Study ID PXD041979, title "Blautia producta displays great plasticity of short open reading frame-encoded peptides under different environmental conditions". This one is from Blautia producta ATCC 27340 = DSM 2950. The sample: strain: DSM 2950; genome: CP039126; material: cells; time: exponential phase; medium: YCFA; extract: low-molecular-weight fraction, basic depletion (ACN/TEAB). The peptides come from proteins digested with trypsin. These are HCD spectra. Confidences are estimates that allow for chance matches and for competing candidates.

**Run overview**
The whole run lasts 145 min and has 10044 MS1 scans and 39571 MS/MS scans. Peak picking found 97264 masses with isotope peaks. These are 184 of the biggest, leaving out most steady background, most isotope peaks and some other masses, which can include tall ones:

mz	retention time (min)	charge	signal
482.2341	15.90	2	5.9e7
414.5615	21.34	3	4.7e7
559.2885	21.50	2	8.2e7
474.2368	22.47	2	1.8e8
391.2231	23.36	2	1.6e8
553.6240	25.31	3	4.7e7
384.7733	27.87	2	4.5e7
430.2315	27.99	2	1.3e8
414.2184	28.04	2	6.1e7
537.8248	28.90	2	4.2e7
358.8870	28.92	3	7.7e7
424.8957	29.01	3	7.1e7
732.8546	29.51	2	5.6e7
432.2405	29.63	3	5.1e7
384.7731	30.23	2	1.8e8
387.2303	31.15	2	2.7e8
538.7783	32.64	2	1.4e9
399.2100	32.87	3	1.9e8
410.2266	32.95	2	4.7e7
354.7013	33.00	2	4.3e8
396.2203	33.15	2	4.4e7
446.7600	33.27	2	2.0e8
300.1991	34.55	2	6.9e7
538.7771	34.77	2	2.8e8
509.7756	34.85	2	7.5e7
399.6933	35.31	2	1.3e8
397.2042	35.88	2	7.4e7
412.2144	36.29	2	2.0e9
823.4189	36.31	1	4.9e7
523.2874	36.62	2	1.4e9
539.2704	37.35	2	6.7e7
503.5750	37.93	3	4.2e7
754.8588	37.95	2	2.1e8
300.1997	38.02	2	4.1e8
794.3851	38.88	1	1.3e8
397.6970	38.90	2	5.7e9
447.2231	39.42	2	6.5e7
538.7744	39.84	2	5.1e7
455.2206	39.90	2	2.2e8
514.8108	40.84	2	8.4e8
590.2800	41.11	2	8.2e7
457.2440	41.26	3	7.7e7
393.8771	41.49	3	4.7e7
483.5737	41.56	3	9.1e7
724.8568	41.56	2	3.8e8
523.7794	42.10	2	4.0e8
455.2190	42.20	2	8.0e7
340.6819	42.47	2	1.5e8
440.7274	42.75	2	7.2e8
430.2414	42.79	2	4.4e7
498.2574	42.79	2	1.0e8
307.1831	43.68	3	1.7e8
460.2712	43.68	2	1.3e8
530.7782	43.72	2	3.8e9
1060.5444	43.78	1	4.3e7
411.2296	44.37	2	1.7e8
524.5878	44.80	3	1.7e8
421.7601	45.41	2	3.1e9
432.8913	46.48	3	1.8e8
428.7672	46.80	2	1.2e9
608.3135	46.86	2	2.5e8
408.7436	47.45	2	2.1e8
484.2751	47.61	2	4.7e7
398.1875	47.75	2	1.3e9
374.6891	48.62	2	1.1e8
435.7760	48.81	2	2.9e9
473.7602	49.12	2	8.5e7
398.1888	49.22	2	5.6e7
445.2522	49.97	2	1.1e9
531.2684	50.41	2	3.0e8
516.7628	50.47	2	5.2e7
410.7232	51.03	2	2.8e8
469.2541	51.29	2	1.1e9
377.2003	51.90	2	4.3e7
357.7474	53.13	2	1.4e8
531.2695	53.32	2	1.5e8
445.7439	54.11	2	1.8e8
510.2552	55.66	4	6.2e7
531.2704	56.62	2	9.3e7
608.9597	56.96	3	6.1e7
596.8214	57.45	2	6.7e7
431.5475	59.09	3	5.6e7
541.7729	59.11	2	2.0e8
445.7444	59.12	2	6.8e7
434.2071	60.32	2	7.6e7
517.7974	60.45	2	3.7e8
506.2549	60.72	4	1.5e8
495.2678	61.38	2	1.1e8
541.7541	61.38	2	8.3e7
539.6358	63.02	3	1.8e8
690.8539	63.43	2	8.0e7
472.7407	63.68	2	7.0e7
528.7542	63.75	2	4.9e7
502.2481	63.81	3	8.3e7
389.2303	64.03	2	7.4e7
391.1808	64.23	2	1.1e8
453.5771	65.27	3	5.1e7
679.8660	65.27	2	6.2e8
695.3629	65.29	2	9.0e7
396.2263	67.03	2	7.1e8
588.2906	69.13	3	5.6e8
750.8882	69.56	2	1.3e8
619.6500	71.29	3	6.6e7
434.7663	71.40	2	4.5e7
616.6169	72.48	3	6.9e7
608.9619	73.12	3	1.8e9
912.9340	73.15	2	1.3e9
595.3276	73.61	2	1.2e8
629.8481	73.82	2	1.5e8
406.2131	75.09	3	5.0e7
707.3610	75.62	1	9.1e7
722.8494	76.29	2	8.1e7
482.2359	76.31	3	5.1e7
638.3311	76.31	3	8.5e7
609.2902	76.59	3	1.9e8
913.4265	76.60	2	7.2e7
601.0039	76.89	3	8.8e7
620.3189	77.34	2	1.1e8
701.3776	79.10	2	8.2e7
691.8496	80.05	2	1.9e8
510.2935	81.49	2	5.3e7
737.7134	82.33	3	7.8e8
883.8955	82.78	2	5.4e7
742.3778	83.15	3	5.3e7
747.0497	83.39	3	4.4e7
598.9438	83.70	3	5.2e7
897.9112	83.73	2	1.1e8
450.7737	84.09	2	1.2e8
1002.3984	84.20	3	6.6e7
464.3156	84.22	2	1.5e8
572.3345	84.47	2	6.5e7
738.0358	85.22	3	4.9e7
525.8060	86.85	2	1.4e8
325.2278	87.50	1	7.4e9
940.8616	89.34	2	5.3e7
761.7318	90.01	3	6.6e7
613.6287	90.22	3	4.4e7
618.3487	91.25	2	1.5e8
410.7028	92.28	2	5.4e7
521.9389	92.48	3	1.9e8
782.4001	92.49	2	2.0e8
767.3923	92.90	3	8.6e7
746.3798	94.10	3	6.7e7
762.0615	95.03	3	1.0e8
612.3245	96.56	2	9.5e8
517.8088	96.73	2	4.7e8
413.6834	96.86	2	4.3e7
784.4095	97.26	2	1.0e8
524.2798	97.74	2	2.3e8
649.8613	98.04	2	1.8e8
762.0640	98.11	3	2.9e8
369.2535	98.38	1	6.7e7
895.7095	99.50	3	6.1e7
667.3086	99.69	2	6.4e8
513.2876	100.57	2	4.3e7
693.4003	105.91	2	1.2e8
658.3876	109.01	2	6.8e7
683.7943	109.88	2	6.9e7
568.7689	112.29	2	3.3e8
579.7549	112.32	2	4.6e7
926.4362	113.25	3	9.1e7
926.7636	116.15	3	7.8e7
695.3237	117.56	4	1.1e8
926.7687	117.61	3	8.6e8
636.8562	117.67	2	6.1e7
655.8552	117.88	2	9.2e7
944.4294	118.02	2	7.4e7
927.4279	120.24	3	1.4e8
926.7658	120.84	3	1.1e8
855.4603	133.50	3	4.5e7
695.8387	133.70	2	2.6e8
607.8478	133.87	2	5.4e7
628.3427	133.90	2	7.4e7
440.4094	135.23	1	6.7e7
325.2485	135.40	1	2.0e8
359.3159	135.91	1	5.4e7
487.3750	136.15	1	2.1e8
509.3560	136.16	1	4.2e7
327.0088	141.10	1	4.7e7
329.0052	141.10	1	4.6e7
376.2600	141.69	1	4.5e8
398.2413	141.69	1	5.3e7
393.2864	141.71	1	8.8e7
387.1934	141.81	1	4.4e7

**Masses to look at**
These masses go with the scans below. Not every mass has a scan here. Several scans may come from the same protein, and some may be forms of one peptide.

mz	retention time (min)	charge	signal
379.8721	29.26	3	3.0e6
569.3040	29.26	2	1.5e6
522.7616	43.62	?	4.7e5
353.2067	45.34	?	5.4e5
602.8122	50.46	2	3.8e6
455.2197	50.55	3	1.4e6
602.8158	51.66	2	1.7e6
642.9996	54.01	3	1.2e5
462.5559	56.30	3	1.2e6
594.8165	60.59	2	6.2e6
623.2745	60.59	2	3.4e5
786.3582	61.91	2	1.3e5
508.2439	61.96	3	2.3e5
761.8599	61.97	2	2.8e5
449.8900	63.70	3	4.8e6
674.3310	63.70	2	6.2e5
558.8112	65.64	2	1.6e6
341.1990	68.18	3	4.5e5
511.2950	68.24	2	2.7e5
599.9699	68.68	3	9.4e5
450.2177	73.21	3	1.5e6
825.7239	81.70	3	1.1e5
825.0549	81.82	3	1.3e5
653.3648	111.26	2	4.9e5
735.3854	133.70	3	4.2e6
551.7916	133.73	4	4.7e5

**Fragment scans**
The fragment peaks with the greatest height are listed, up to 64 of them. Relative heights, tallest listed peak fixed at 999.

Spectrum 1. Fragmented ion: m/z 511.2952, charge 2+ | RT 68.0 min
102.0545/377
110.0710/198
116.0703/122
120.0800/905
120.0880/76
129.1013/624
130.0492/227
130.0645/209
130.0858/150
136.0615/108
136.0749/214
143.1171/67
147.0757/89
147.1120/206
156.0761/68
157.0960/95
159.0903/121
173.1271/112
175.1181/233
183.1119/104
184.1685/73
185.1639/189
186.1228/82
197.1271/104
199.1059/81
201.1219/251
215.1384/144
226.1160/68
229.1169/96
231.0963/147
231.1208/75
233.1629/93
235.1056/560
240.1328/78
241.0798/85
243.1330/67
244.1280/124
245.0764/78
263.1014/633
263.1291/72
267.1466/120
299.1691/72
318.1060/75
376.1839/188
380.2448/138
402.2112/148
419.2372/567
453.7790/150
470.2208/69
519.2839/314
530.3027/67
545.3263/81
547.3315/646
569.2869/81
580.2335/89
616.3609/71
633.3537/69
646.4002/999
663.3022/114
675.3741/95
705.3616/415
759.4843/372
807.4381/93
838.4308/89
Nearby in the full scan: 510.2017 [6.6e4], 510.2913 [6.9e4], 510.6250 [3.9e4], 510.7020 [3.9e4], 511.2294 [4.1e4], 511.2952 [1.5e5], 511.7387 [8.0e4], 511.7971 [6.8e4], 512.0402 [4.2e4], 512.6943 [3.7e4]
Fragment assignments: y1 175.1181, y3 419.2372, y4 547.3315, y5 646.4002, y6 759.4843, y6++ 380.2448, y7++ 453.7790, b2 263.1014, b3 376.1839, y3-NH3 402.2112, y4-NH3 530.3027, a2 235.1056, imm F 120.0800
Top candidate: DFIVKPFR
Certainty: secure, 99%
Close rivals: -
Source protein: Stage 0 sporulation protein A homolog (GXM18_04185, A0ABX6J3U1)

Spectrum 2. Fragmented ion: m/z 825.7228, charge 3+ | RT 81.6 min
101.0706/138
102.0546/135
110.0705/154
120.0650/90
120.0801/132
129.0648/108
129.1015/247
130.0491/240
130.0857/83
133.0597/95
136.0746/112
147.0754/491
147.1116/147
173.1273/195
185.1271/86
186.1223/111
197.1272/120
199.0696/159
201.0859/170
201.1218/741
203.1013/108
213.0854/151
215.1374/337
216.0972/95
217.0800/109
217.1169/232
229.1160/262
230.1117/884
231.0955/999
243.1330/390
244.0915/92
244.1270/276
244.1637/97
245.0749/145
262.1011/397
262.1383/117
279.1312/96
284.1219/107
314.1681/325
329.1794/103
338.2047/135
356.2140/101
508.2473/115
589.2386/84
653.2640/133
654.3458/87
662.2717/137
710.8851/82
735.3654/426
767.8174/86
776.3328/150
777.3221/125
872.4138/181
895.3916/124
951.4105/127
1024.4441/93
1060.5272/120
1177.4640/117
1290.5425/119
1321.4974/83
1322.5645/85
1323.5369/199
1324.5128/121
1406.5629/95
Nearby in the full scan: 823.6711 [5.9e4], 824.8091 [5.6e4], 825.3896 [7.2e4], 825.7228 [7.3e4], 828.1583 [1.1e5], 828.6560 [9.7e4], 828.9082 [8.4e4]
Fragment assignments: y1 147.1116, y6 735.3654, y7 872.4138, y15++ 895.3916, b2 243.1330, b3 356.2140, y1-H2O 129.1015, y1-NH3 130.0857, b3-H2O 338.2047, b18-H2O++ 1024.4441, a1 102.0546, a2 215.1374, imm Q 101.0706, imm H 110.0705, imm F 120.0801
Top candidate: EIIAEQLNCEESEIHPETNFK via the M+2 peak
Certainty: uncertain, 55%
Close rivals: EIIAEQ[+0.9840]LNCEESEIHPETNFK via the M+1 peak (outside chance, 25%); EIIAEQLN[+0.9840]CEESEIHPETNFK via the M+1 peak (outside chance, 10%)
Source protein: Acyl carrier protein (acpP, A0ABX6JFG0)

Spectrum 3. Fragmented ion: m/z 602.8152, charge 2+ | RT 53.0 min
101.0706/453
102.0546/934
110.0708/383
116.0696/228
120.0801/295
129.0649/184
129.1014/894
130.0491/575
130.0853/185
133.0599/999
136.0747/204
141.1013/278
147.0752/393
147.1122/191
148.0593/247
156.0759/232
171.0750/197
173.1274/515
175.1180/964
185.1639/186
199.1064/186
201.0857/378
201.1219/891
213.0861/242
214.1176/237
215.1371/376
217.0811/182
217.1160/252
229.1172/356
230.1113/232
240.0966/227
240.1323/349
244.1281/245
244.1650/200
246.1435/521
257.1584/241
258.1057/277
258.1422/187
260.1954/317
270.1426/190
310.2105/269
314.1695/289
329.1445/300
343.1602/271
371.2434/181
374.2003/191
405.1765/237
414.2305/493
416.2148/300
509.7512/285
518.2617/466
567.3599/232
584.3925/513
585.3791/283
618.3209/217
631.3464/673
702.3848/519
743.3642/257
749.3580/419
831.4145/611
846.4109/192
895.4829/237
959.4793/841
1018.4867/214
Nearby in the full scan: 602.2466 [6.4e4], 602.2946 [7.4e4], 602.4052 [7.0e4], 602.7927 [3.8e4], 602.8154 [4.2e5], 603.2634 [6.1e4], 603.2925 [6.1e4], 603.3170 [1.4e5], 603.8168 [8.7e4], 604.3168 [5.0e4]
Fragment assignments: y1 133.0599, y2 246.1435, y3 374.2003, b3 405.1765, b4 518.2617, b5 631.3464, b6 702.3848, b7 831.4145, b7++ 416.2148, b8 959.4793, y2-NH3 229.1172, b8-CH4SO 895.4829, internal IAE 314.1695, internal AEQ 329.1445, imm Q 101.0706, imm E 102.0546
Top candidate: M[+15.9949]KEIIAEQLN
Certainty: secure, 99%
Close rivals: -
Source protein: Acyl carrier protein (acpP, A0ABX6JFG0)

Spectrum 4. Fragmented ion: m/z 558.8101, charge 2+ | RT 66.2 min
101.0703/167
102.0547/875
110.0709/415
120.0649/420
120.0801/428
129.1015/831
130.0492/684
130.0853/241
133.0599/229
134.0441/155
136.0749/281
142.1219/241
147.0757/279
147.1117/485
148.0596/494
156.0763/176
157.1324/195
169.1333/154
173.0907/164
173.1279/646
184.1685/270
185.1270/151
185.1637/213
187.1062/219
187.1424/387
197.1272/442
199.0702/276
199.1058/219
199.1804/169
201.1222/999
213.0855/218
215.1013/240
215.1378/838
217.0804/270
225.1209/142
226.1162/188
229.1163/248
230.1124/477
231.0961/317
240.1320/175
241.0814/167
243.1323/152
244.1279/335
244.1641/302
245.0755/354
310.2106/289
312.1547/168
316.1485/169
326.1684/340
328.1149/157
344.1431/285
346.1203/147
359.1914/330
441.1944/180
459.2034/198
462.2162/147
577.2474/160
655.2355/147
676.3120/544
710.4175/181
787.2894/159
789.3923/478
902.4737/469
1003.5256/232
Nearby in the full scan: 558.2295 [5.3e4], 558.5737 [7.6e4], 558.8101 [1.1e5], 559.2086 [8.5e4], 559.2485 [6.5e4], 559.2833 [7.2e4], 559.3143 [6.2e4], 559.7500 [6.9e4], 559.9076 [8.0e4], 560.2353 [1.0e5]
Fragment assignments: y1 147.1117, y4 462.2162, y5 577.2474, y6 676.3120, y7 789.3923, y8 902.4737, y9 1003.5256, b2 215.1378, y1-H2O 129.1015, y1-NH3 130.0853, b2-H2O 197.1272, b3-H2O 310.2106, a2 187.1424, imm E 102.0547
Top candidate: LTLIVDGEEK
Certainty: secure, 99%
Close rivals: -
Source protein: ABC transporter permease (GXM18_24930, A0ABX6JI24)

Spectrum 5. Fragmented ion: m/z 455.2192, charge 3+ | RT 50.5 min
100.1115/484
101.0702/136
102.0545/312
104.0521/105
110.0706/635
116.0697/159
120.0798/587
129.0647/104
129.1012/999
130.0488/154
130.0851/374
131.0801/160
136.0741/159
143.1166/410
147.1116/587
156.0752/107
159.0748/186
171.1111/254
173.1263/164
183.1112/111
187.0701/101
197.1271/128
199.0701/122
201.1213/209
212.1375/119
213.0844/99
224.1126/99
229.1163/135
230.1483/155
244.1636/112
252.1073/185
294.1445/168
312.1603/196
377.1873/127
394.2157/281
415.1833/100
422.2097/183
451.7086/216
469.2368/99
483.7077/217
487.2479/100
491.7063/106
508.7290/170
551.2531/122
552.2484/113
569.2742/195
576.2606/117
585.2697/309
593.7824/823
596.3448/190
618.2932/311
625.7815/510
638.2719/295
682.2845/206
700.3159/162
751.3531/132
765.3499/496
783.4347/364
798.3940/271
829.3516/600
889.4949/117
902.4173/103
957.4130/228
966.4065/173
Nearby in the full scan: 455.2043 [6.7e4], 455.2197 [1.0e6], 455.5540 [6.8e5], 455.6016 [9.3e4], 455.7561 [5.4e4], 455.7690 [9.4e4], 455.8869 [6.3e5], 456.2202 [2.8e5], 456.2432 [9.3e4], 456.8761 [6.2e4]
Fragment assignments: y1 147.1116, y2 294.1445, y5 682.2845, y6 829.3516, y6++ 415.1833, y7 966.4065, y7++ 483.7077, y10++ 625.7815, b2 171.1111, y1-H2O 129.1012, y1-NH3 130.0851, y2-CH4SO 230.1483, y4-CH4SO 487.2479, y6-CH4SO 765.3499, y7-CH4SO 902.4173, y7-CH4SO++ 451.7086, y10-CH4SO++ 593.7824, a2 143.1166, internal GLNH 422.2097, imm Q 101.0702, imm E 102.0545, imm M 104.0521, imm H 110.0706, imm F 120.0798
Top candidate: IGLNHFMEQM[+15.9949]K
Certainty: probable, 90%
Close rivals: -
Source protein: Uncharacterized protein (GXM18_17935, A0ABX6JEP0)

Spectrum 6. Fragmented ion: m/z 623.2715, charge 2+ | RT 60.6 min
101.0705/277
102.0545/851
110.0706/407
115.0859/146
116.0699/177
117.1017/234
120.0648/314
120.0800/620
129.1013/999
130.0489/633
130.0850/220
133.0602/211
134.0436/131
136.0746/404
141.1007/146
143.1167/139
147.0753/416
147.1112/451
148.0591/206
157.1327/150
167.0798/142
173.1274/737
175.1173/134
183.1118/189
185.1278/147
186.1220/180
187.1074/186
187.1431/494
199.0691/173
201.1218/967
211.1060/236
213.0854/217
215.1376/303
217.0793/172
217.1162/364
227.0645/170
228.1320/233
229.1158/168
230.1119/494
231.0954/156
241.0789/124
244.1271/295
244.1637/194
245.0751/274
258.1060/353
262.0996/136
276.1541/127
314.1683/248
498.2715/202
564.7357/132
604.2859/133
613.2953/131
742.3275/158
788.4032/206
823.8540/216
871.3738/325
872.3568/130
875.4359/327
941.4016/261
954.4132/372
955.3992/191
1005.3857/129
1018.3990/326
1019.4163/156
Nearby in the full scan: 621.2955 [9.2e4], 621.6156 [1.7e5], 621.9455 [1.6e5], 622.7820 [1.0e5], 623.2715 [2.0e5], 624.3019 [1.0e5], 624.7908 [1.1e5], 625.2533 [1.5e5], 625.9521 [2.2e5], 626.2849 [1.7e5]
Fragment assignments: y1 147.1112, y4 498.2715, y5 613.2953, y6 742.3275, y7 871.3738, y8 1018.3990, b2 228.1320, y1-H2O 129.1013, y1-NH3 130.0850, y8-CH4SO 954.4132, y9-H2O++ 564.7357, b2-NH3 211.1060, imm Q 101.0705, imm E 102.0545, imm F 120.0800
Top candidate: VQM[+15.9949]EEDGFFK
Certainty: probable, 90%
Close rivals: -
Source protein: Uncharacterized protein (GXM18_17935, A0ABX6JEP0)

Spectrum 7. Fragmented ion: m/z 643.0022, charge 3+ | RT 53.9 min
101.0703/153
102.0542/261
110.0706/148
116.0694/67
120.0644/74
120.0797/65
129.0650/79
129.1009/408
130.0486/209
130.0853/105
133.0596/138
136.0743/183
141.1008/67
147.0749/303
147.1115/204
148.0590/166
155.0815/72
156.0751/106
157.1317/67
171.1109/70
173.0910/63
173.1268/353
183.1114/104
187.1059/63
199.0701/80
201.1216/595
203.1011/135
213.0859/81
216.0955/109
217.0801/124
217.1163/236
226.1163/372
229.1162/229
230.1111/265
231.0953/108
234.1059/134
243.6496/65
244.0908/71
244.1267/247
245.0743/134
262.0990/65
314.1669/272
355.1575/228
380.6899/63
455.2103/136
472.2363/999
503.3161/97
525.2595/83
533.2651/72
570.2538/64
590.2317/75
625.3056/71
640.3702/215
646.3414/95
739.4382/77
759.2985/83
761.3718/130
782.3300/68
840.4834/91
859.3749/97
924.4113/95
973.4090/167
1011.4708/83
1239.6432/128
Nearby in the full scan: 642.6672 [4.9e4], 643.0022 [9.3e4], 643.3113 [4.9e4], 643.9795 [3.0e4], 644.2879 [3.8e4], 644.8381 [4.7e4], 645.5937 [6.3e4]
Fragment assignments: y1 147.1115, y5 503.3161, y6 640.3702, y7 739.4382, y8 840.4834, y12 1239.6432, b2 244.1267, b5++ 230.1111, b9 859.3749, b10 973.4090, y1-H2O 129.1009, y1-NH3 130.0853, y5-NH3++ 243.6496, b2-H2O 226.1163, internal GSA 216.0955, imm E 102.0542, imm H 110.0706
Top candidate: KDGSAEVGDNLTVHGVSLK via the M+1 peak
Certainty: secure, 99%
Close rivals: -
Source protein: ABC transporter permease (GXM18_24930, A0ABX6JI24)

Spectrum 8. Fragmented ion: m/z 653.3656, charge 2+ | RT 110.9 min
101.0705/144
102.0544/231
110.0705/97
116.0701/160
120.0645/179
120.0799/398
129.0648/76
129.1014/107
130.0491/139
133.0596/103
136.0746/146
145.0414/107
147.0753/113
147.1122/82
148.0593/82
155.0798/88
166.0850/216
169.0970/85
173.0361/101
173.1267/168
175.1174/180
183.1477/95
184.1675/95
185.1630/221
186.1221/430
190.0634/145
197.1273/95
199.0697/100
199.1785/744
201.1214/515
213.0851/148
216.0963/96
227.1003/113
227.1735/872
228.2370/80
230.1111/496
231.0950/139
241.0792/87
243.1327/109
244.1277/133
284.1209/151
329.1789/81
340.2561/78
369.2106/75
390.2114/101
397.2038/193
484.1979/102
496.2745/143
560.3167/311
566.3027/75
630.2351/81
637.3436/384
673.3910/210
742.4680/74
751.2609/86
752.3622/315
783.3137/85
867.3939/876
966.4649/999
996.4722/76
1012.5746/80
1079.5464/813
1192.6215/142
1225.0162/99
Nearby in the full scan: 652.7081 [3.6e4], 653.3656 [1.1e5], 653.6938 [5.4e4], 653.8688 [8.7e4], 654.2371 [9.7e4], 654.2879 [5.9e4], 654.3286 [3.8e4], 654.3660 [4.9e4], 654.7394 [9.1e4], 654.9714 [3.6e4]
Fragment assignments: y1 175.1174, y4 566.3027, y5 637.3436, y6 752.3622, y7 867.3939, y8 966.4649, y9 1079.5464, y10 1192.6215, b2 227.1735, b3 340.2561, a2 199.1785, imm F 120.0799
Top candidate: ILIVDDALFMR
Certainty: secure, 99%
Close rivals: -
Source protein: Stage 0 sporulation protein A homolog (GXM18_04185, A0ABX6J3U1)

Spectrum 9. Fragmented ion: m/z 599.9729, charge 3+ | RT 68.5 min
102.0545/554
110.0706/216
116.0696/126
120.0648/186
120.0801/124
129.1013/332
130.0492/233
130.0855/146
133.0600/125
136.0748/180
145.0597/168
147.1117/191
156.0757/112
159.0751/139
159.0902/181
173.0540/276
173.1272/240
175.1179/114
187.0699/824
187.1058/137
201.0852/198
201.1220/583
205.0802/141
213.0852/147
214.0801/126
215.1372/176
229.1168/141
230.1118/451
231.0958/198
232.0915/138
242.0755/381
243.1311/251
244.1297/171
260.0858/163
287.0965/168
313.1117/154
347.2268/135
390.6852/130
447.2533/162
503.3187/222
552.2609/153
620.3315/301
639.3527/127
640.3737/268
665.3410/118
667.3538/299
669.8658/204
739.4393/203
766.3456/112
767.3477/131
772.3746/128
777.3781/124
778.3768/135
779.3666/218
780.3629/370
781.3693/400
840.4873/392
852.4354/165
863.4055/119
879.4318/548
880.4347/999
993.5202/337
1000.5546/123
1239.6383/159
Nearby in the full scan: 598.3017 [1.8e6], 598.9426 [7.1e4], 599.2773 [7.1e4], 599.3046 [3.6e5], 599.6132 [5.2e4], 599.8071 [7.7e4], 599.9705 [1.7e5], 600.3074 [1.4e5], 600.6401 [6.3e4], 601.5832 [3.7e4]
Fragment assignments: y1 147.1117, y3 347.2268, y5 503.3187, y6 640.3737, y7 739.4393, y8 840.4873, y12++ 620.3315, y13++ 669.8658, b2 173.0540, b3 260.0858, y1-H2O 129.1013, y1-NH3 130.0855, y4-NH3++ 215.1372, b3-H2O 242.0755, b4-H2O 313.1117, a2 145.0597, a3 232.0915, internal GVS 244.1297, internal GDN 287.0965, imm E 102.0545, imm H 110.0706
Top candidate: DGSAEVGDNLTVHGVSLK
Certainty: secure, 99%
Close rivals: -
Source protein: ABC transporter permease (GXM18_24930, A0ABX6JI24)

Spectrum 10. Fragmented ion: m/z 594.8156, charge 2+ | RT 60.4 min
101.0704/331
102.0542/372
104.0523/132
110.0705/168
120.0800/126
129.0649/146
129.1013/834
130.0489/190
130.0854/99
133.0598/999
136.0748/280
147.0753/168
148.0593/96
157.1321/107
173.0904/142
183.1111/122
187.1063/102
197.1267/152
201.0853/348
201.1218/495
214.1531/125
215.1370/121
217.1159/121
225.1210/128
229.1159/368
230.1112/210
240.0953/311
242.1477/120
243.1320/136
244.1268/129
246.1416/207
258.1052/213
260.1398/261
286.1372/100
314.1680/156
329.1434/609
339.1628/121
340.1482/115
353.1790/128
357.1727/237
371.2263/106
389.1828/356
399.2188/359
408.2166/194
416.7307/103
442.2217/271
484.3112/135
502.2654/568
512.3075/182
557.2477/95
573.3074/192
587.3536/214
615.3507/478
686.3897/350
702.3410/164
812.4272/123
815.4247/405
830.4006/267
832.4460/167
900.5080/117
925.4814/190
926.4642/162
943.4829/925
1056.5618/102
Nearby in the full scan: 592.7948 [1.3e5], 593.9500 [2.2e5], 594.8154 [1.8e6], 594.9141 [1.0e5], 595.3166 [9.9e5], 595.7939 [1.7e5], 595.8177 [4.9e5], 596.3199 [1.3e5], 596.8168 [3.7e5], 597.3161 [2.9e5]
Compared with scan 3, the neutral mass is about 16.00 Da lighter. The peaks in common include scan 3's y1 and y2. Moved by the same mass: scan 3's b3 to 389.1828, b4 to 502.2654, b5 to 615.3507, b6 to 686.3897, b7 to 815.4247.
Fragment assignments: y1 133.0598, y2 246.1416, b2 260.1398, b3 389.1828, b4 502.2654, b5 615.3507, b6 686.3897, b7 815.4247, b7++ 408.2166, b8 943.4829, b9 1056.5618, y2-NH3 229.1159, y3-NH3 357.1727, y5-NH3 557.2477, b8-H2O 925.4814, b8-NH3 926.4642, a5 587.3536, internal AE-CO 173.0904, internal AE 201.0853, internal QL-CO 214.1531, internal EI-CO 215.1370, internal EI-H2O 225.1210, internal EQ-CO 230.1112, internal EQ-H2O 240.0953, internal QL 242.1477, internal EI 243.1320, internal EQ 258.1052, internal IAE 314.1680, internal AEQ 329.1434, internal KEI 371.2263, internal KEII 484.3112, imm Q 101.0704, imm E 102.0542, imm M 104.0523
Top candidate: MKEIIAEQLN
Certainty: secure, 98%
Close rivals: -
Source protein: Acyl carrier protein (acpP, A0ABX6JFG0)

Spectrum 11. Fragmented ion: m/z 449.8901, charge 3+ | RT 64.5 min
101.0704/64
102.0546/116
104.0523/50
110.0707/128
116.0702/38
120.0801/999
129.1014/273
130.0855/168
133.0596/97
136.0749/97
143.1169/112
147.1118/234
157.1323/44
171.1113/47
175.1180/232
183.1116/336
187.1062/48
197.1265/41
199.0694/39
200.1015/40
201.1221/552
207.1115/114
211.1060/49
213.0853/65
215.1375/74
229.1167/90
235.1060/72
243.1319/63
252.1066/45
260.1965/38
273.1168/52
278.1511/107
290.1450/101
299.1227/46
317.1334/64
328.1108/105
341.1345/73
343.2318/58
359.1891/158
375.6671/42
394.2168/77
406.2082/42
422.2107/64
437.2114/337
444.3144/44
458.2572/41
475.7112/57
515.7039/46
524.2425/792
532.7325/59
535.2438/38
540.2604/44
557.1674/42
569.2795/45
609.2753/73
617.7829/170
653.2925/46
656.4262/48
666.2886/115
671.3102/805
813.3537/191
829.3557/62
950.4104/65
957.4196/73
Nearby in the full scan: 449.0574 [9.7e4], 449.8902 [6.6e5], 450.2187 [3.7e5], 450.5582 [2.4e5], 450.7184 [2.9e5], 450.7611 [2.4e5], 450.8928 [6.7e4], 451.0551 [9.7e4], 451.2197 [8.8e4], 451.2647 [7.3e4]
Compared with scan 5, this peptide measures about 15.99 Da lighter. The peaks in common include that scan's b2 and y1. Moved by the same mass, divided by the ion's charge: that scan's y2 to 278.1511, y5 to 666.2886, y6 to 813.3537, y7 to 950.4104, y7++ to 475.7112.
Fragment assignments: y1 147.1118, y2 278.1511, y3 406.2082, y4 535.2438, y5 666.2886, y6 813.3537, y7 950.4104, y7++ 475.7112, y8++ 532.7325, y10++ 617.7829, b2 171.1113, y1-H2O 129.1014, y1-NH3 130.0855, y10-NH3++ 609.2753, a2 143.1169, internal GLNH 422.2107, imm Q 101.0704, imm E 102.0546, imm M 104.0523, imm H 110.0707, imm F 120.0801
Top candidate: IGLNHFMEQMK
Certainty: secure, 99%
Close rivals: -
Source protein: Uncharacterized protein (GXM18_17935, A0ABX6JEP0)

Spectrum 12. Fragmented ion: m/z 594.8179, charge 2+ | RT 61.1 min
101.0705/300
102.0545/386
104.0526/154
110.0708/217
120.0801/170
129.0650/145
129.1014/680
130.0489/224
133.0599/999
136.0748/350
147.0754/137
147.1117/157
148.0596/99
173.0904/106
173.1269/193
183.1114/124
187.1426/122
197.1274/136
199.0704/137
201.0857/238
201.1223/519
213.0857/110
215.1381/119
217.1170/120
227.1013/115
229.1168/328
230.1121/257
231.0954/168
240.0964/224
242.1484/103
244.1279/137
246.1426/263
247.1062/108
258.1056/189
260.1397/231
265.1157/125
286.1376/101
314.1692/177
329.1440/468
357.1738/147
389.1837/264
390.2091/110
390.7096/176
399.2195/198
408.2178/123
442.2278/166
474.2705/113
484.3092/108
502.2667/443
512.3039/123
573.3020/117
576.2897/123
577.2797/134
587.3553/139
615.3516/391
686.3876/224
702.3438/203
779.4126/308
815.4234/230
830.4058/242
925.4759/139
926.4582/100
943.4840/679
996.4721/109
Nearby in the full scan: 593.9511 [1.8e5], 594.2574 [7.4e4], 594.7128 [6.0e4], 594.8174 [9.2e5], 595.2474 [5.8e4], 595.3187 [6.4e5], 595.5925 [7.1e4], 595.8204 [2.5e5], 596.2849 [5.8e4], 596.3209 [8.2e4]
The same precursor as scan 10. Recurring here: that scan's b4, b5, b6, b7, b7++, b8, y1 and y2.
Fragment assignments: y1 133.0599, y2 246.1426, b2 260.1397, b3 389.1837, b4 502.2667, b5 615.3516, b6 686.3876, b7 815.4234, b7++ 408.2178, b8 943.4840, y2-NH3 229.1168, y3-NH3 357.1738, b8-H2O 925.4759, b8-NH3 926.4582, a4 474.2705, a5 587.3553, internal IAE 314.1692, internal AEQ 329.1440, internal IAEQ 442.2278, internal KEII 484.3092, imm Q 101.0705, imm E 102.0545, imm M 104.0526
Top candidate: MKEIIAEQLN
Certainty: secure, 99%
Close rivals: -
Source protein: Acyl carrier protein (acpP, A0ABX6JFG0)

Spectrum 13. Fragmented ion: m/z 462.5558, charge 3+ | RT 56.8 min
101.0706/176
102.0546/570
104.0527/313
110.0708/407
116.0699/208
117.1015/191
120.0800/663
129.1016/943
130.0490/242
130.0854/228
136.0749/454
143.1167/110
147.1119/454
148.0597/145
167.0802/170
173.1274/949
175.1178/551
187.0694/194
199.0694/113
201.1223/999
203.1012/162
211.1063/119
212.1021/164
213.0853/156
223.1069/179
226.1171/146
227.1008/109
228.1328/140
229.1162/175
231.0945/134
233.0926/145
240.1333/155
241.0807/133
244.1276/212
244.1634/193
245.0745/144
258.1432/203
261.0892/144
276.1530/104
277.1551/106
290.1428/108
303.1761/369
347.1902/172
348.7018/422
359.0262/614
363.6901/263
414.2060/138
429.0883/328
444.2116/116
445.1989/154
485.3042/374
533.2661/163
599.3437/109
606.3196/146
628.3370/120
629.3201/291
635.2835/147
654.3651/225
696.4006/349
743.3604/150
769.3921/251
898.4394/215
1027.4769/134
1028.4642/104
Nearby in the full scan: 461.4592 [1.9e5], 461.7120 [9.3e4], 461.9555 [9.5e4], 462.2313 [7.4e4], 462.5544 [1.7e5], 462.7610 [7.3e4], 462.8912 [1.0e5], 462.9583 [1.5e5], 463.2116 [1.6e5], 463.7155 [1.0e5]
Fragment assignments: y1 175.1178, y5 654.3651, y6 769.3921, y7 898.4394, y8 1027.4769, b2 228.1328, y10-NH3++ 635.2835, b2-NH3 211.1063, imm Q 101.0706, imm E 102.0546, imm M 104.0527, imm F 120.0800
Top candidate: VQMEEDGFFKR
Certainty: secure, 99%
Close rivals: -
Source protein: Uncharacterized protein (GXM18_17935, A0ABX6JEP0)

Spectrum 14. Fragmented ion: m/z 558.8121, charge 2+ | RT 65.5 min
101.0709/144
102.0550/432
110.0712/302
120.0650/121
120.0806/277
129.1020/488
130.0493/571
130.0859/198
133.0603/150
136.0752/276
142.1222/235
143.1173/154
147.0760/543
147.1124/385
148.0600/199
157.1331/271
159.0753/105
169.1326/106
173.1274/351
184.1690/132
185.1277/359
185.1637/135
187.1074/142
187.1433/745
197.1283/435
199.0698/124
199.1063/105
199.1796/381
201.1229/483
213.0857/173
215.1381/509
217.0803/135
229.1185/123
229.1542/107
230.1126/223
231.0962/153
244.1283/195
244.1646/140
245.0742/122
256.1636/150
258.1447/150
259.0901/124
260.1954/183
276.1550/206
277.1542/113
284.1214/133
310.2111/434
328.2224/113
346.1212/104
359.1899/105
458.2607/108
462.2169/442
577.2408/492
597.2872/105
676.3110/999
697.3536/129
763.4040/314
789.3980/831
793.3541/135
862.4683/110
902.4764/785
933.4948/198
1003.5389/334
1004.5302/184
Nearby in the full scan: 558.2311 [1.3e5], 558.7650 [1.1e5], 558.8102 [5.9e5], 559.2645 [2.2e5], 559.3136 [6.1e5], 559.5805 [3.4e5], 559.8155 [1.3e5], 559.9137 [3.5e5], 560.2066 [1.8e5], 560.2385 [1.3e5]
The same precursor as scan 4. The peaks in common include that scan's b2, y1, y4, y5, y6, y7, y8 and y9.
Fragment assignments: y1 147.1124, y2 276.1550, y4 462.2169, y5 577.2408, y6 676.3110, y7 789.3980, y8 902.4764, y9 1003.5389, b2 215.1381, b3 328.2224, y1-H2O 129.1020, y1-NH3 130.0859, y2-H2O 258.1447, b2-H2O 197.1283, b3-H2O 310.2111, a2 187.1433, internal EE-CO 231.0962, internal EE 259.0901, imm E 102.0550
Top candidate: LTLIVDGEEK
Certainty: secure, 99%
Close rivals: -
Source protein: ABC transporter permease (GXM18_24930, A0ABX6JI24)

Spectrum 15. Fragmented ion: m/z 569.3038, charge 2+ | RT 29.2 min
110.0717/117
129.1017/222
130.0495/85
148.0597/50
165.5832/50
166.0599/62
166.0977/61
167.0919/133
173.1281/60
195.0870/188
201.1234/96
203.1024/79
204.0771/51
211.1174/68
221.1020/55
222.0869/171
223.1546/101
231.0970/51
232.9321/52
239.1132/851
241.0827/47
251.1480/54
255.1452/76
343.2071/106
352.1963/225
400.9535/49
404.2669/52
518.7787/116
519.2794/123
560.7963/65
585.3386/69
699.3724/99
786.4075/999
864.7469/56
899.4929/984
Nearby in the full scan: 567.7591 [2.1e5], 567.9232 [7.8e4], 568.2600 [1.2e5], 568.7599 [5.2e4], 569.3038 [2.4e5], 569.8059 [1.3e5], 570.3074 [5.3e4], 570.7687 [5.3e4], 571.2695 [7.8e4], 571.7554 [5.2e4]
Fragment assignments: y3 343.2071, y5 585.3386, y6 699.3724, y7 786.4075, y8 899.4929, y9++ 518.7787, b2 239.1132, b3 352.1963, y2-NH3 255.1452, b2-H2O 221.1020, a2 211.1174, internal IS-CO 173.1281, internal IS 201.1234, internal HI-CO 223.1546, internal HI 251.1480, imm H 110.0717, y9++ isotope 519.2794
Top candidate: THISNIEAPR
Certainty: secure, 99%
Close rivals: -
Source protein: Helix-turn-helix transcriptional regulator (GXM18_13805, A0ABX6JC97)

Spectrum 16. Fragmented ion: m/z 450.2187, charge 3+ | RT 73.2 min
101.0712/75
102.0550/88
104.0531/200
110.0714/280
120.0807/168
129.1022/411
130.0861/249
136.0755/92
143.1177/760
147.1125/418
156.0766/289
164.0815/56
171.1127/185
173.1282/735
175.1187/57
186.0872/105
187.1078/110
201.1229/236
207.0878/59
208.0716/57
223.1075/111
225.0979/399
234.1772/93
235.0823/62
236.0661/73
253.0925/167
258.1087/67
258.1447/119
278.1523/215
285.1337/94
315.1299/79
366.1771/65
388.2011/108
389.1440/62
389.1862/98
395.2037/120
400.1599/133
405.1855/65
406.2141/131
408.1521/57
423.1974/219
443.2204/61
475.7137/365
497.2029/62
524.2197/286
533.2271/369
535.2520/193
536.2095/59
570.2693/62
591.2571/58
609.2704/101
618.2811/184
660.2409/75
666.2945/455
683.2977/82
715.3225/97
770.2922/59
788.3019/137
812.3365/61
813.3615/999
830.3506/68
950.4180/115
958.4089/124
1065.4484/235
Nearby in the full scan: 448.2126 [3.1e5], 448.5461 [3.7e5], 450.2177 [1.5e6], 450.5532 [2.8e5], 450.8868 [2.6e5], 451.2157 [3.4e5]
Compared with scan 11, the neutral mass is about 0.99 Da heavier. The peaks in common include that scan's y1, y2, y3, y4, y5, y6, y7 and y7++. Moved by the same mass, divided by the ion's charge: scan 11's y8++ to 533.2271, y10++ to 618.2811.
Fragment assignments: y1 147.1125, y2 278.1523, y3 406.2141, y4 535.2520, y5 666.2945, y6 813.3615, y7 950.4180, y7++ 475.7137, y8 1065.4484, y8++ 533.2271, y10++ 618.2811, b2 171.1127, y1-H2O 129.1022, y1-NH3 130.0861, y3-H2O 388.2011, y3-NH3 389.1862, y8-H2O++ 524.2197, y10-H2O++ 609.2704, a2 143.1177, internal N[+0.9840]H-CO 225.0979, internal N[+0.9840]H 253.0925, internal EQ 258.1087, internal HF 285.1337, internal LN[+0.9840]H 366.1771, internal N[+0.9840]HF 400.1599, internal GLN[+0.9840]H 423.1974, imm Q 101.0712, imm E 102.0550, imm M 104.0531, imm H 110.0714, imm F 120.0807
Top candidate: IGLN[+0.9840]HFMEQMK
Certainty: secure, 99%
Close rivals: -
Source protein: Uncharacterized protein (GXM18_17935, A0ABX6JEP0)

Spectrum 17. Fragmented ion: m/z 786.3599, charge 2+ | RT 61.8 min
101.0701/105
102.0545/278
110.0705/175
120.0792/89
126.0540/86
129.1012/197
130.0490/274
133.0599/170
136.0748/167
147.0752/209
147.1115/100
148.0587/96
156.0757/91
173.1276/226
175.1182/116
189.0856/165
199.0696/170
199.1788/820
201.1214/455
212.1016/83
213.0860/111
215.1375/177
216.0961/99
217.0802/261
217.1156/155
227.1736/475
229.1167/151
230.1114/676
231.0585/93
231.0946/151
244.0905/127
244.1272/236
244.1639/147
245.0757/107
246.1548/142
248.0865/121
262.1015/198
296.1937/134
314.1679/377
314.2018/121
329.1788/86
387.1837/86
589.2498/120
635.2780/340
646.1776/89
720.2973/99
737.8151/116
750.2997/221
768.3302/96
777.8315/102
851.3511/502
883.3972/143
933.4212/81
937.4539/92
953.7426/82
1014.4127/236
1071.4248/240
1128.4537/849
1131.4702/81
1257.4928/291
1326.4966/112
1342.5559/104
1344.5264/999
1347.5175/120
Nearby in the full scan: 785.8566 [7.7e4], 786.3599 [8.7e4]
Fragment assignments: y1 175.1182, y2 246.1548, y5 635.2780, y6 750.2997, y7 851.3511, y8 1014.4127, y9 1071.4248, y10 1128.4537, y11 1257.4928, y12 1344.5264, b2 227.1736, b3 314.2018, y13-H2O++ 720.2973, b3-H2O 296.1937, a2 199.1788, internal LS-CO 173.1276, internal SE-CO 189.0856, internal SE-H2O 199.0696, internal LS 201.1214, internal SE 217.0802, internal EGG 244.0905, internal LSEG 387.1837, imm E 102.0545, imm Y 136.0748
Top candidate: ILSEGGYTDMEEAR via the M+1 peak
Certainty: secure, 99%
Close rivals: -
Source protein: Stage 0 sporulation protein A homolog (GXM18_04185, A0ABX6J3U1)

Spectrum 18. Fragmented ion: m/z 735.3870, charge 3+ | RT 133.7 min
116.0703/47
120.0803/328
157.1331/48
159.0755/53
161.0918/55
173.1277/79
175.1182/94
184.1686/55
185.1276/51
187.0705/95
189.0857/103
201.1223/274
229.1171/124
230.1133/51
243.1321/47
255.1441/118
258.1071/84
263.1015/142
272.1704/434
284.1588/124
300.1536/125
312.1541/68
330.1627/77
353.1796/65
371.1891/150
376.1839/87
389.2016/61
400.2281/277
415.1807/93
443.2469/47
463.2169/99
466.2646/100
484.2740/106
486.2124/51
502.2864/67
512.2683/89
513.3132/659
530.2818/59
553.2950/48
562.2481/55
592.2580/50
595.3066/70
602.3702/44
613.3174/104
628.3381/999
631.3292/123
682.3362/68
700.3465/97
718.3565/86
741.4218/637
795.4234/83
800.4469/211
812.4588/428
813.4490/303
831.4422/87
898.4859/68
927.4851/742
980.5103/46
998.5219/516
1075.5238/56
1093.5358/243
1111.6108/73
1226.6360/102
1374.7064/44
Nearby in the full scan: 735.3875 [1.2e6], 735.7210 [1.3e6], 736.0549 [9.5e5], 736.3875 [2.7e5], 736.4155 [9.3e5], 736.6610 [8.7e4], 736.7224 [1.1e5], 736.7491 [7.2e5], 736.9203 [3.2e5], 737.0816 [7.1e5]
Fragment assignments: y1 175.1182, y2 272.1704, y3 400.2281, y4 513.3132, y5 628.3381, y6 741.4218, y7 812.4588, y8 927.4851, y9 998.5219, y10 1111.6108, y11 1226.6360, b2 189.0857, b4 389.2016, b5 502.2864, b6 631.3292, b7 718.3565, b8 831.4422, b10 1093.5358, y2-NH3 255.1441, y9-H2O 980.5103, b3-H2O 284.1588, b4-H2O 371.1891, b5-H2O 484.2740, b6-H2O 613.3174, b7-H2O 700.3465, b10-H2O 1075.5238, a2 161.0918, internal IA-CO 157.1331, internal AD-CO 159.0755, internal SL-CO 173.1277, internal IA 185.1276, internal AD 187.0705, internal SL 201.1223, internal DI 229.1171, internal LE 243.1321, internal ADA 258.1071, internal FD 263.1015, internal DIA 300.1536, internal SLE-H2O 312.1541, internal SLE 330.1627, internal LFD 376.1839, internal DIAD 415.1807, internal LSLE 443.2469, internal SLFD 463.2169, imm F 120.0803
Top candidate: TSLSLESLFDIADALDIQPR
Certainty: secure, 99%
Close rivals: -
Source protein: Helix-turn-helix transcriptional regulator (GXM18_13805, A0ABX6JC97)

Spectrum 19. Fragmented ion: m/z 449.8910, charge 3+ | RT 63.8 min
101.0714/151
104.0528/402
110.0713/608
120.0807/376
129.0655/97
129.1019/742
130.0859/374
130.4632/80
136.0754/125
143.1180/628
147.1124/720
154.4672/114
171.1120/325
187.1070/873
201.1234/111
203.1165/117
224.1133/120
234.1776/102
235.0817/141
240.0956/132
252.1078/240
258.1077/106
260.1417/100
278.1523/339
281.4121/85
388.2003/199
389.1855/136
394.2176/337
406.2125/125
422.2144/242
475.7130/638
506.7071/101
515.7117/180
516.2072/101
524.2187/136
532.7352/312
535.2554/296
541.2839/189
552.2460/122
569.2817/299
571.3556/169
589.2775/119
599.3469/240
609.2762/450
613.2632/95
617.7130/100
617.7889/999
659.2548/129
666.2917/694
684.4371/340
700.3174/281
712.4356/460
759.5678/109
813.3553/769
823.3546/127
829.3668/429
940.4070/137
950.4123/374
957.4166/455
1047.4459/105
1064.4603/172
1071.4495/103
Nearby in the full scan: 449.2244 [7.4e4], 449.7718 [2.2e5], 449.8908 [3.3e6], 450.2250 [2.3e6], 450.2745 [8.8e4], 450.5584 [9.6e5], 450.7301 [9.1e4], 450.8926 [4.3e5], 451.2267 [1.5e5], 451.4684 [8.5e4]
The same precursor as scan 11. Shared peaks include that scan's y3, y4, y5, y6, y7, y7++, y8++ and y10++.
Fragment assignments: y1 147.1124, y2 278.1523, y3 406.2125, y4 535.2554, y5 666.2917, y6 813.3553, y7 950.4123, y7++ 475.7130, y8 1064.4603, y8++ 532.7352, y9++ 589.2775, y10++ 617.7889, b2 171.1120, y1-H2O 129.1019, y1-NH3 130.0859, y2-H2O 260.1417, y3-H2O 388.2003, y3-NH3 389.1855, y8-NH3 1047.4459, y8-NH3++ 524.2187, y10-NH3++ 609.2762, a2 143.1180, internal NH-CO 224.1133, internal EQ-H2O 240.0956, internal NH 252.1078, internal EQ 258.1077, internal GLNH 422.2144, imm Q 101.0714, imm M 104.0528, imm H 110.0713, imm F 120.0807
Top candidate: IGLNHFMEQMK
Certainty: secure, 99%
Close rivals: -
Source protein: Uncharacterized protein (GXM18_17935, A0ABX6JEP0)

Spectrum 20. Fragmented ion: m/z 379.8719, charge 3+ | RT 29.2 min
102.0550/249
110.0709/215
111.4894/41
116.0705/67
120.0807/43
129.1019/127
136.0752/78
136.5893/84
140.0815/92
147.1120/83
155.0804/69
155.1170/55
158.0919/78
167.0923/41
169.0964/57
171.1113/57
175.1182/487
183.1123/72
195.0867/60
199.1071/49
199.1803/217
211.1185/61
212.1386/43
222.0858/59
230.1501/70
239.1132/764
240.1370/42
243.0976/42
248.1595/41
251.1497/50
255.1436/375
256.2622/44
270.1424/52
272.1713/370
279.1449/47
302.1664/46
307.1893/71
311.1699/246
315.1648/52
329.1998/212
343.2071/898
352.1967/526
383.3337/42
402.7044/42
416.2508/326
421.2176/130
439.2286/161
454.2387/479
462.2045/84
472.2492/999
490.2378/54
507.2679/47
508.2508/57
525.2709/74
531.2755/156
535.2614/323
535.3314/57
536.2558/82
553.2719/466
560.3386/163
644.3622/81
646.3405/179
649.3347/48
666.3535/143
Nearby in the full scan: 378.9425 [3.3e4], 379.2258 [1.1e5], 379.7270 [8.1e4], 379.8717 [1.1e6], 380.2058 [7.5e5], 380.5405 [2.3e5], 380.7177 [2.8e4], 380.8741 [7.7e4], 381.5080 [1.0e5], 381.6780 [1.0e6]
The same neutral mass as scan 15, at another charge and at about the same time. The peaks in common include that scan's b2, b3 and y3.
Fragment assignments: y1 175.1182, y2 272.1713, y2++ 136.5893, y3 343.2071, y4 472.2492, b2 239.1132, b3 352.1967, b4 439.2286, b5 553.2719, b6 666.3535, y1-NH3 158.0919, y2-NH3 255.1436, y4-H2O 454.2387, b4-H2O 421.2176, b5-H2O 535.2614, b6-NH3 649.3347, a2 211.1185, internal AP 169.0964, internal HI 251.1497, internal ISN 315.1648, imm E 102.0550, imm H 110.0709
Top candidate: THISNIEAPR
Certainty: secure, 99%
Close rivals: -
Source protein: Helix-turn-helix transcriptional regulator (GXM18_13805, A0ABX6JC97)

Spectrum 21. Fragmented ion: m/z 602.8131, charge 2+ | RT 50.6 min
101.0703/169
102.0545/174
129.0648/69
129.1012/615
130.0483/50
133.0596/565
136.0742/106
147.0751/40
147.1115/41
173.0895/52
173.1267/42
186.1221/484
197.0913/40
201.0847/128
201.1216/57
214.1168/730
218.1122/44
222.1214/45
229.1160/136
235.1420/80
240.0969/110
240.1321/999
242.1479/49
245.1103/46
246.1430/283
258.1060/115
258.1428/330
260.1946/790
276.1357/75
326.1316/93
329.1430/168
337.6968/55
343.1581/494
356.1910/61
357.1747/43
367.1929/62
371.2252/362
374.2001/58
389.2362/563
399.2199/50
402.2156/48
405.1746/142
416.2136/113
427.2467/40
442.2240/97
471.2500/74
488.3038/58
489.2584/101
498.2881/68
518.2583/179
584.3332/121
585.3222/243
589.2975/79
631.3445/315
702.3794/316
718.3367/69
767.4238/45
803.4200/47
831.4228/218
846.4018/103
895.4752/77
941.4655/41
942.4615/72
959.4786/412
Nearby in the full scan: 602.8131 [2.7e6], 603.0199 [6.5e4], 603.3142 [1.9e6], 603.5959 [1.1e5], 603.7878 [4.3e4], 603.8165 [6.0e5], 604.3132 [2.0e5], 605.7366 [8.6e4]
Same precursor as scan 3, but 2 min earlier. Shared peaks include that scan's b5, b6, b7, b7++, b8, y1, y2 and y3.
Fragment assignments: y1 133.0596, y2 246.1430, y3 374.2001, b2 276.1357, b3 405.1746, b4 518.2583, b5 631.3445, b6 702.3794, b7 831.4228, b7++ 416.2136, b8 959.4786, y2-NH3 229.1160, y3-H2O 356.1910, y3-NH3 357.1747, b7-CH4SO 767.4238, b8-CH4SO 895.4752, b8-H2O 941.4655, internal AEQ 329.1430, internal KEI 371.2252, internal IAEQ 442.2240, imm Q 101.0703, imm E 102.0545
Top candidate: M[+15.9949]KEIIAEQLN
Certainty: secure, 99%
Close rivals: -
Source protein: Acyl carrier protein (acpP, A0ABX6JFG0)

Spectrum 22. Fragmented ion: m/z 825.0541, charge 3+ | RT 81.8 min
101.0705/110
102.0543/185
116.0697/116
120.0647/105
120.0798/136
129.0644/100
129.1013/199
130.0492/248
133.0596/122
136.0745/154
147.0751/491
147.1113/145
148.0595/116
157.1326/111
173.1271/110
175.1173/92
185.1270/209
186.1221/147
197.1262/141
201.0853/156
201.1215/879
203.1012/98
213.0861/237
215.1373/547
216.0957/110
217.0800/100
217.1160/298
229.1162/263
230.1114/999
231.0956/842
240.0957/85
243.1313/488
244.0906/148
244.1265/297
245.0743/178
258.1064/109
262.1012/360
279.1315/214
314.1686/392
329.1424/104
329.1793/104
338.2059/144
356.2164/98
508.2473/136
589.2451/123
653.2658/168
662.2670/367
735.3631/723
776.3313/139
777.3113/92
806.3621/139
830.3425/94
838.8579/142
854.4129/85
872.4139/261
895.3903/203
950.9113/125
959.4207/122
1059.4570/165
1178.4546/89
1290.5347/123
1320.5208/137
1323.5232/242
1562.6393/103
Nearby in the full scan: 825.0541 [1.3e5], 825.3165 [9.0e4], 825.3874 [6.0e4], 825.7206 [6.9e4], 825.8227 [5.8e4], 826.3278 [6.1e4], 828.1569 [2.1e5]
Fragment assignments: y1 147.1113, y6 735.3631, y7 872.4139, y13 1562.6393, y14++ 838.8579, y15++ 895.3903, y16++ 959.4207, y18++ 1059.4570, b2 243.1313, b3 356.2164, y1-H2O 129.1013, y7-H2O 854.4129, y14-NH3++ 830.3425, y16-NH3++ 950.9113, b3-H2O 338.2059, a1 102.0543, a2 215.1373, internal IAE 314.1686, internal AEQ 329.1424, imm Q 101.0705, imm F 120.0798
Top candidate: EIIAEQLNCEESEIHPETNFK
Certainty: probable, 90%
Close rivals: -
Source protein: Acyl carrier protein (acpP, A0ABX6JFG0)

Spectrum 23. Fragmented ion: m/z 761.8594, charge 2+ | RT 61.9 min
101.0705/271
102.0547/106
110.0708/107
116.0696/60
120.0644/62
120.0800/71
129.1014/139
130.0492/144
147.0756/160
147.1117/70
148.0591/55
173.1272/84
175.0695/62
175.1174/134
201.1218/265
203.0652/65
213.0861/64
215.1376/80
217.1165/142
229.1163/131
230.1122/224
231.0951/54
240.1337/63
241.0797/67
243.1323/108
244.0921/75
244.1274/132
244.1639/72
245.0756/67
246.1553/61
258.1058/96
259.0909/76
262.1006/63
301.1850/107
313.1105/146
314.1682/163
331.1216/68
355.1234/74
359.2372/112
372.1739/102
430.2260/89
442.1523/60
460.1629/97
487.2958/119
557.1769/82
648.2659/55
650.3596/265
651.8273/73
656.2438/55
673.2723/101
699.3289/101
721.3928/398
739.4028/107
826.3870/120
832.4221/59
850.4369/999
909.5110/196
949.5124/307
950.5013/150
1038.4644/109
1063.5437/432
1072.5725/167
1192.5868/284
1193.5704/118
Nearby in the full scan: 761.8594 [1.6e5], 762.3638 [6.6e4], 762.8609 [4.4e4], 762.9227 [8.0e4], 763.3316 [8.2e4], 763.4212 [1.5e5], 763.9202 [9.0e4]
Fragment assignments: y1 175.1174, y2 246.1553, y3 359.2372, y4 487.2958, y5 650.3596, y6 721.3928, y7 850.4369, y8 949.5124, y9 1063.5437, y10 1192.5868, b2 203.0652, b3 331.1216, b4 460.1629, b6 673.2723, y7-H2O 832.4221, y11-H2O++ 651.8273, b3-H2O 313.1105, b4-H2O 442.1523, b5-NH3 557.1769, b6-NH3 656.2438, a2 175.0695, internal VE-CO 201.1218, internal VE 229.1163, internal QE-CO 230.1122, internal EN 244.0921, internal QE 258.1058, imm Q 101.0705, imm E 102.0547
Top candidate: DSQENVEAYQLAR
Certainty: secure, 99%
Close rivals: -
Source protein: ABC transporter permease (GXM18_24930, A0ABX6JI24)

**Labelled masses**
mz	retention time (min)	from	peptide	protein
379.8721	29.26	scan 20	THISNIEAPR	Helix-turn-helix transcriptional regulator (A0ABX6JC97)
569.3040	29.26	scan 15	THISNIEAPR	Helix-turn-helix transcriptional regulator (A0ABX6JC97)
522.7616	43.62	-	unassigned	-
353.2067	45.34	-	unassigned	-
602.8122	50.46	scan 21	M[+15.9949]KEIIAEQLN	acpP
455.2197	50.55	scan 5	IGLNHFMEQM[+15.9949]K	Uncharacterized protein (A0ABX6JEP0)
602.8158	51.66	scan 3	M[+15.9949]KEIIAEQLN	acpP
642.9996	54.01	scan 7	KDGSAEVGDNLTVHGVSLK via the M+1 peak	ABC transporter permease (A0ABX6JI24)
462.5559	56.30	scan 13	VQMEEDGFFKR	Uncharacterized protein (A0ABX6JEP0)
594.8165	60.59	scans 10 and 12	MKEIIAEQLN	acpP
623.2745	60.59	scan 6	VQM[+15.9949]EEDGFFK	Uncharacterized protein (A0ABX6JEP0)
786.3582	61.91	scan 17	ILSEGGYTDMEEAR via the M+1 peak	Stage 0 sporulation protein A homolog (A0ABX6J3U1)
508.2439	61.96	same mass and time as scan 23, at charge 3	DSQENVEAYQLAR	ABC transporter permease (A0ABX6JI24)
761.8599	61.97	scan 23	DSQENVEAYQLAR	ABC transporter permease (A0ABX6JI24)
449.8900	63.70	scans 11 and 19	IGLNHFMEQMK	Uncharacterized protein (A0ABX6JEP0)
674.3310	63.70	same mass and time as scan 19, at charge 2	IGLNHFMEQMK	Uncharacterized protein (A0ABX6JEP0)
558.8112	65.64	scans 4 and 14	LTLIVDGEEK	ABC transporter permease (A0ABX6JI24)
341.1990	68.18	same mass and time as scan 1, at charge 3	DFIVKPFR	Stage 0 sporulation protein A homolog (A0ABX6J3U1)
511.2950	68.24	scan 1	DFIVKPFR	Stage 0 sporulation protein A homolog (A0ABX6J3U1)
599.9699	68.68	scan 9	DGSAEVGDNLTVHGVSLK	ABC transporter permease (A0ABX6JI24)
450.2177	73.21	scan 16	IGLN[+0.9840]HFMEQMK	Uncharacterized protein (A0ABX6JEP0)
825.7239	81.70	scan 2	EIIAEQLNCEESEIHPETNFK via the M+2 peak (uncertain)	acpP
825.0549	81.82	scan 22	EIIAEQLNCEESEIHPETNFK	acpP
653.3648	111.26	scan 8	ILIVDDALFMR	Stage 0 sporulation protein A homolog (A0ABX6J3U1)
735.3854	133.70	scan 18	TSLSLESLFDIADALDIQPR	Helix-turn-helix transcriptional regulator (A0ABX6JC97)
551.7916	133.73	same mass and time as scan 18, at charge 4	TSLSLESLFDIADALDIQPR	Helix-turn-helix transcriptional regulator (A0ABX6JC97)

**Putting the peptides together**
- Scans 1, 8 and 17: 3 peptides of Stage 0 sporulation protein A homolog (GXM18_04185, A0ABX6J3U1). These scans cover residues 5-15, 21-34 and 100-107 of its 123 residues.
- Scans 2, 3, 10, 12, 21 and 22: 2 peptides of Acyl carrier protein (acpP, A0ABX6JFG0). These scans cover residues 5-27 of its 77 residues.
- Scans 4, 7, 9, 14 and 23: 4 peptides of ABC transporter permease (GXM18_24930, A0ABX6JI24). These scans cover residues 75-87, 145-163 and 555-564 of its 776 residues.
- Scans 5, 6, 11, 13, 16 and 19: 3 peptides of Uncharacterized protein (GXM18_17935, A0ABX6JEP0). These scans cover residues 127-148 of its 172 residues.
- Scans 15, 18 and 20: 2 peptides of Helix-turn-helix transcriptional regulator (GXM18_13805, A0ABX6JC97). These scans cover residues 39-48 and 51-70 of its 81 residues.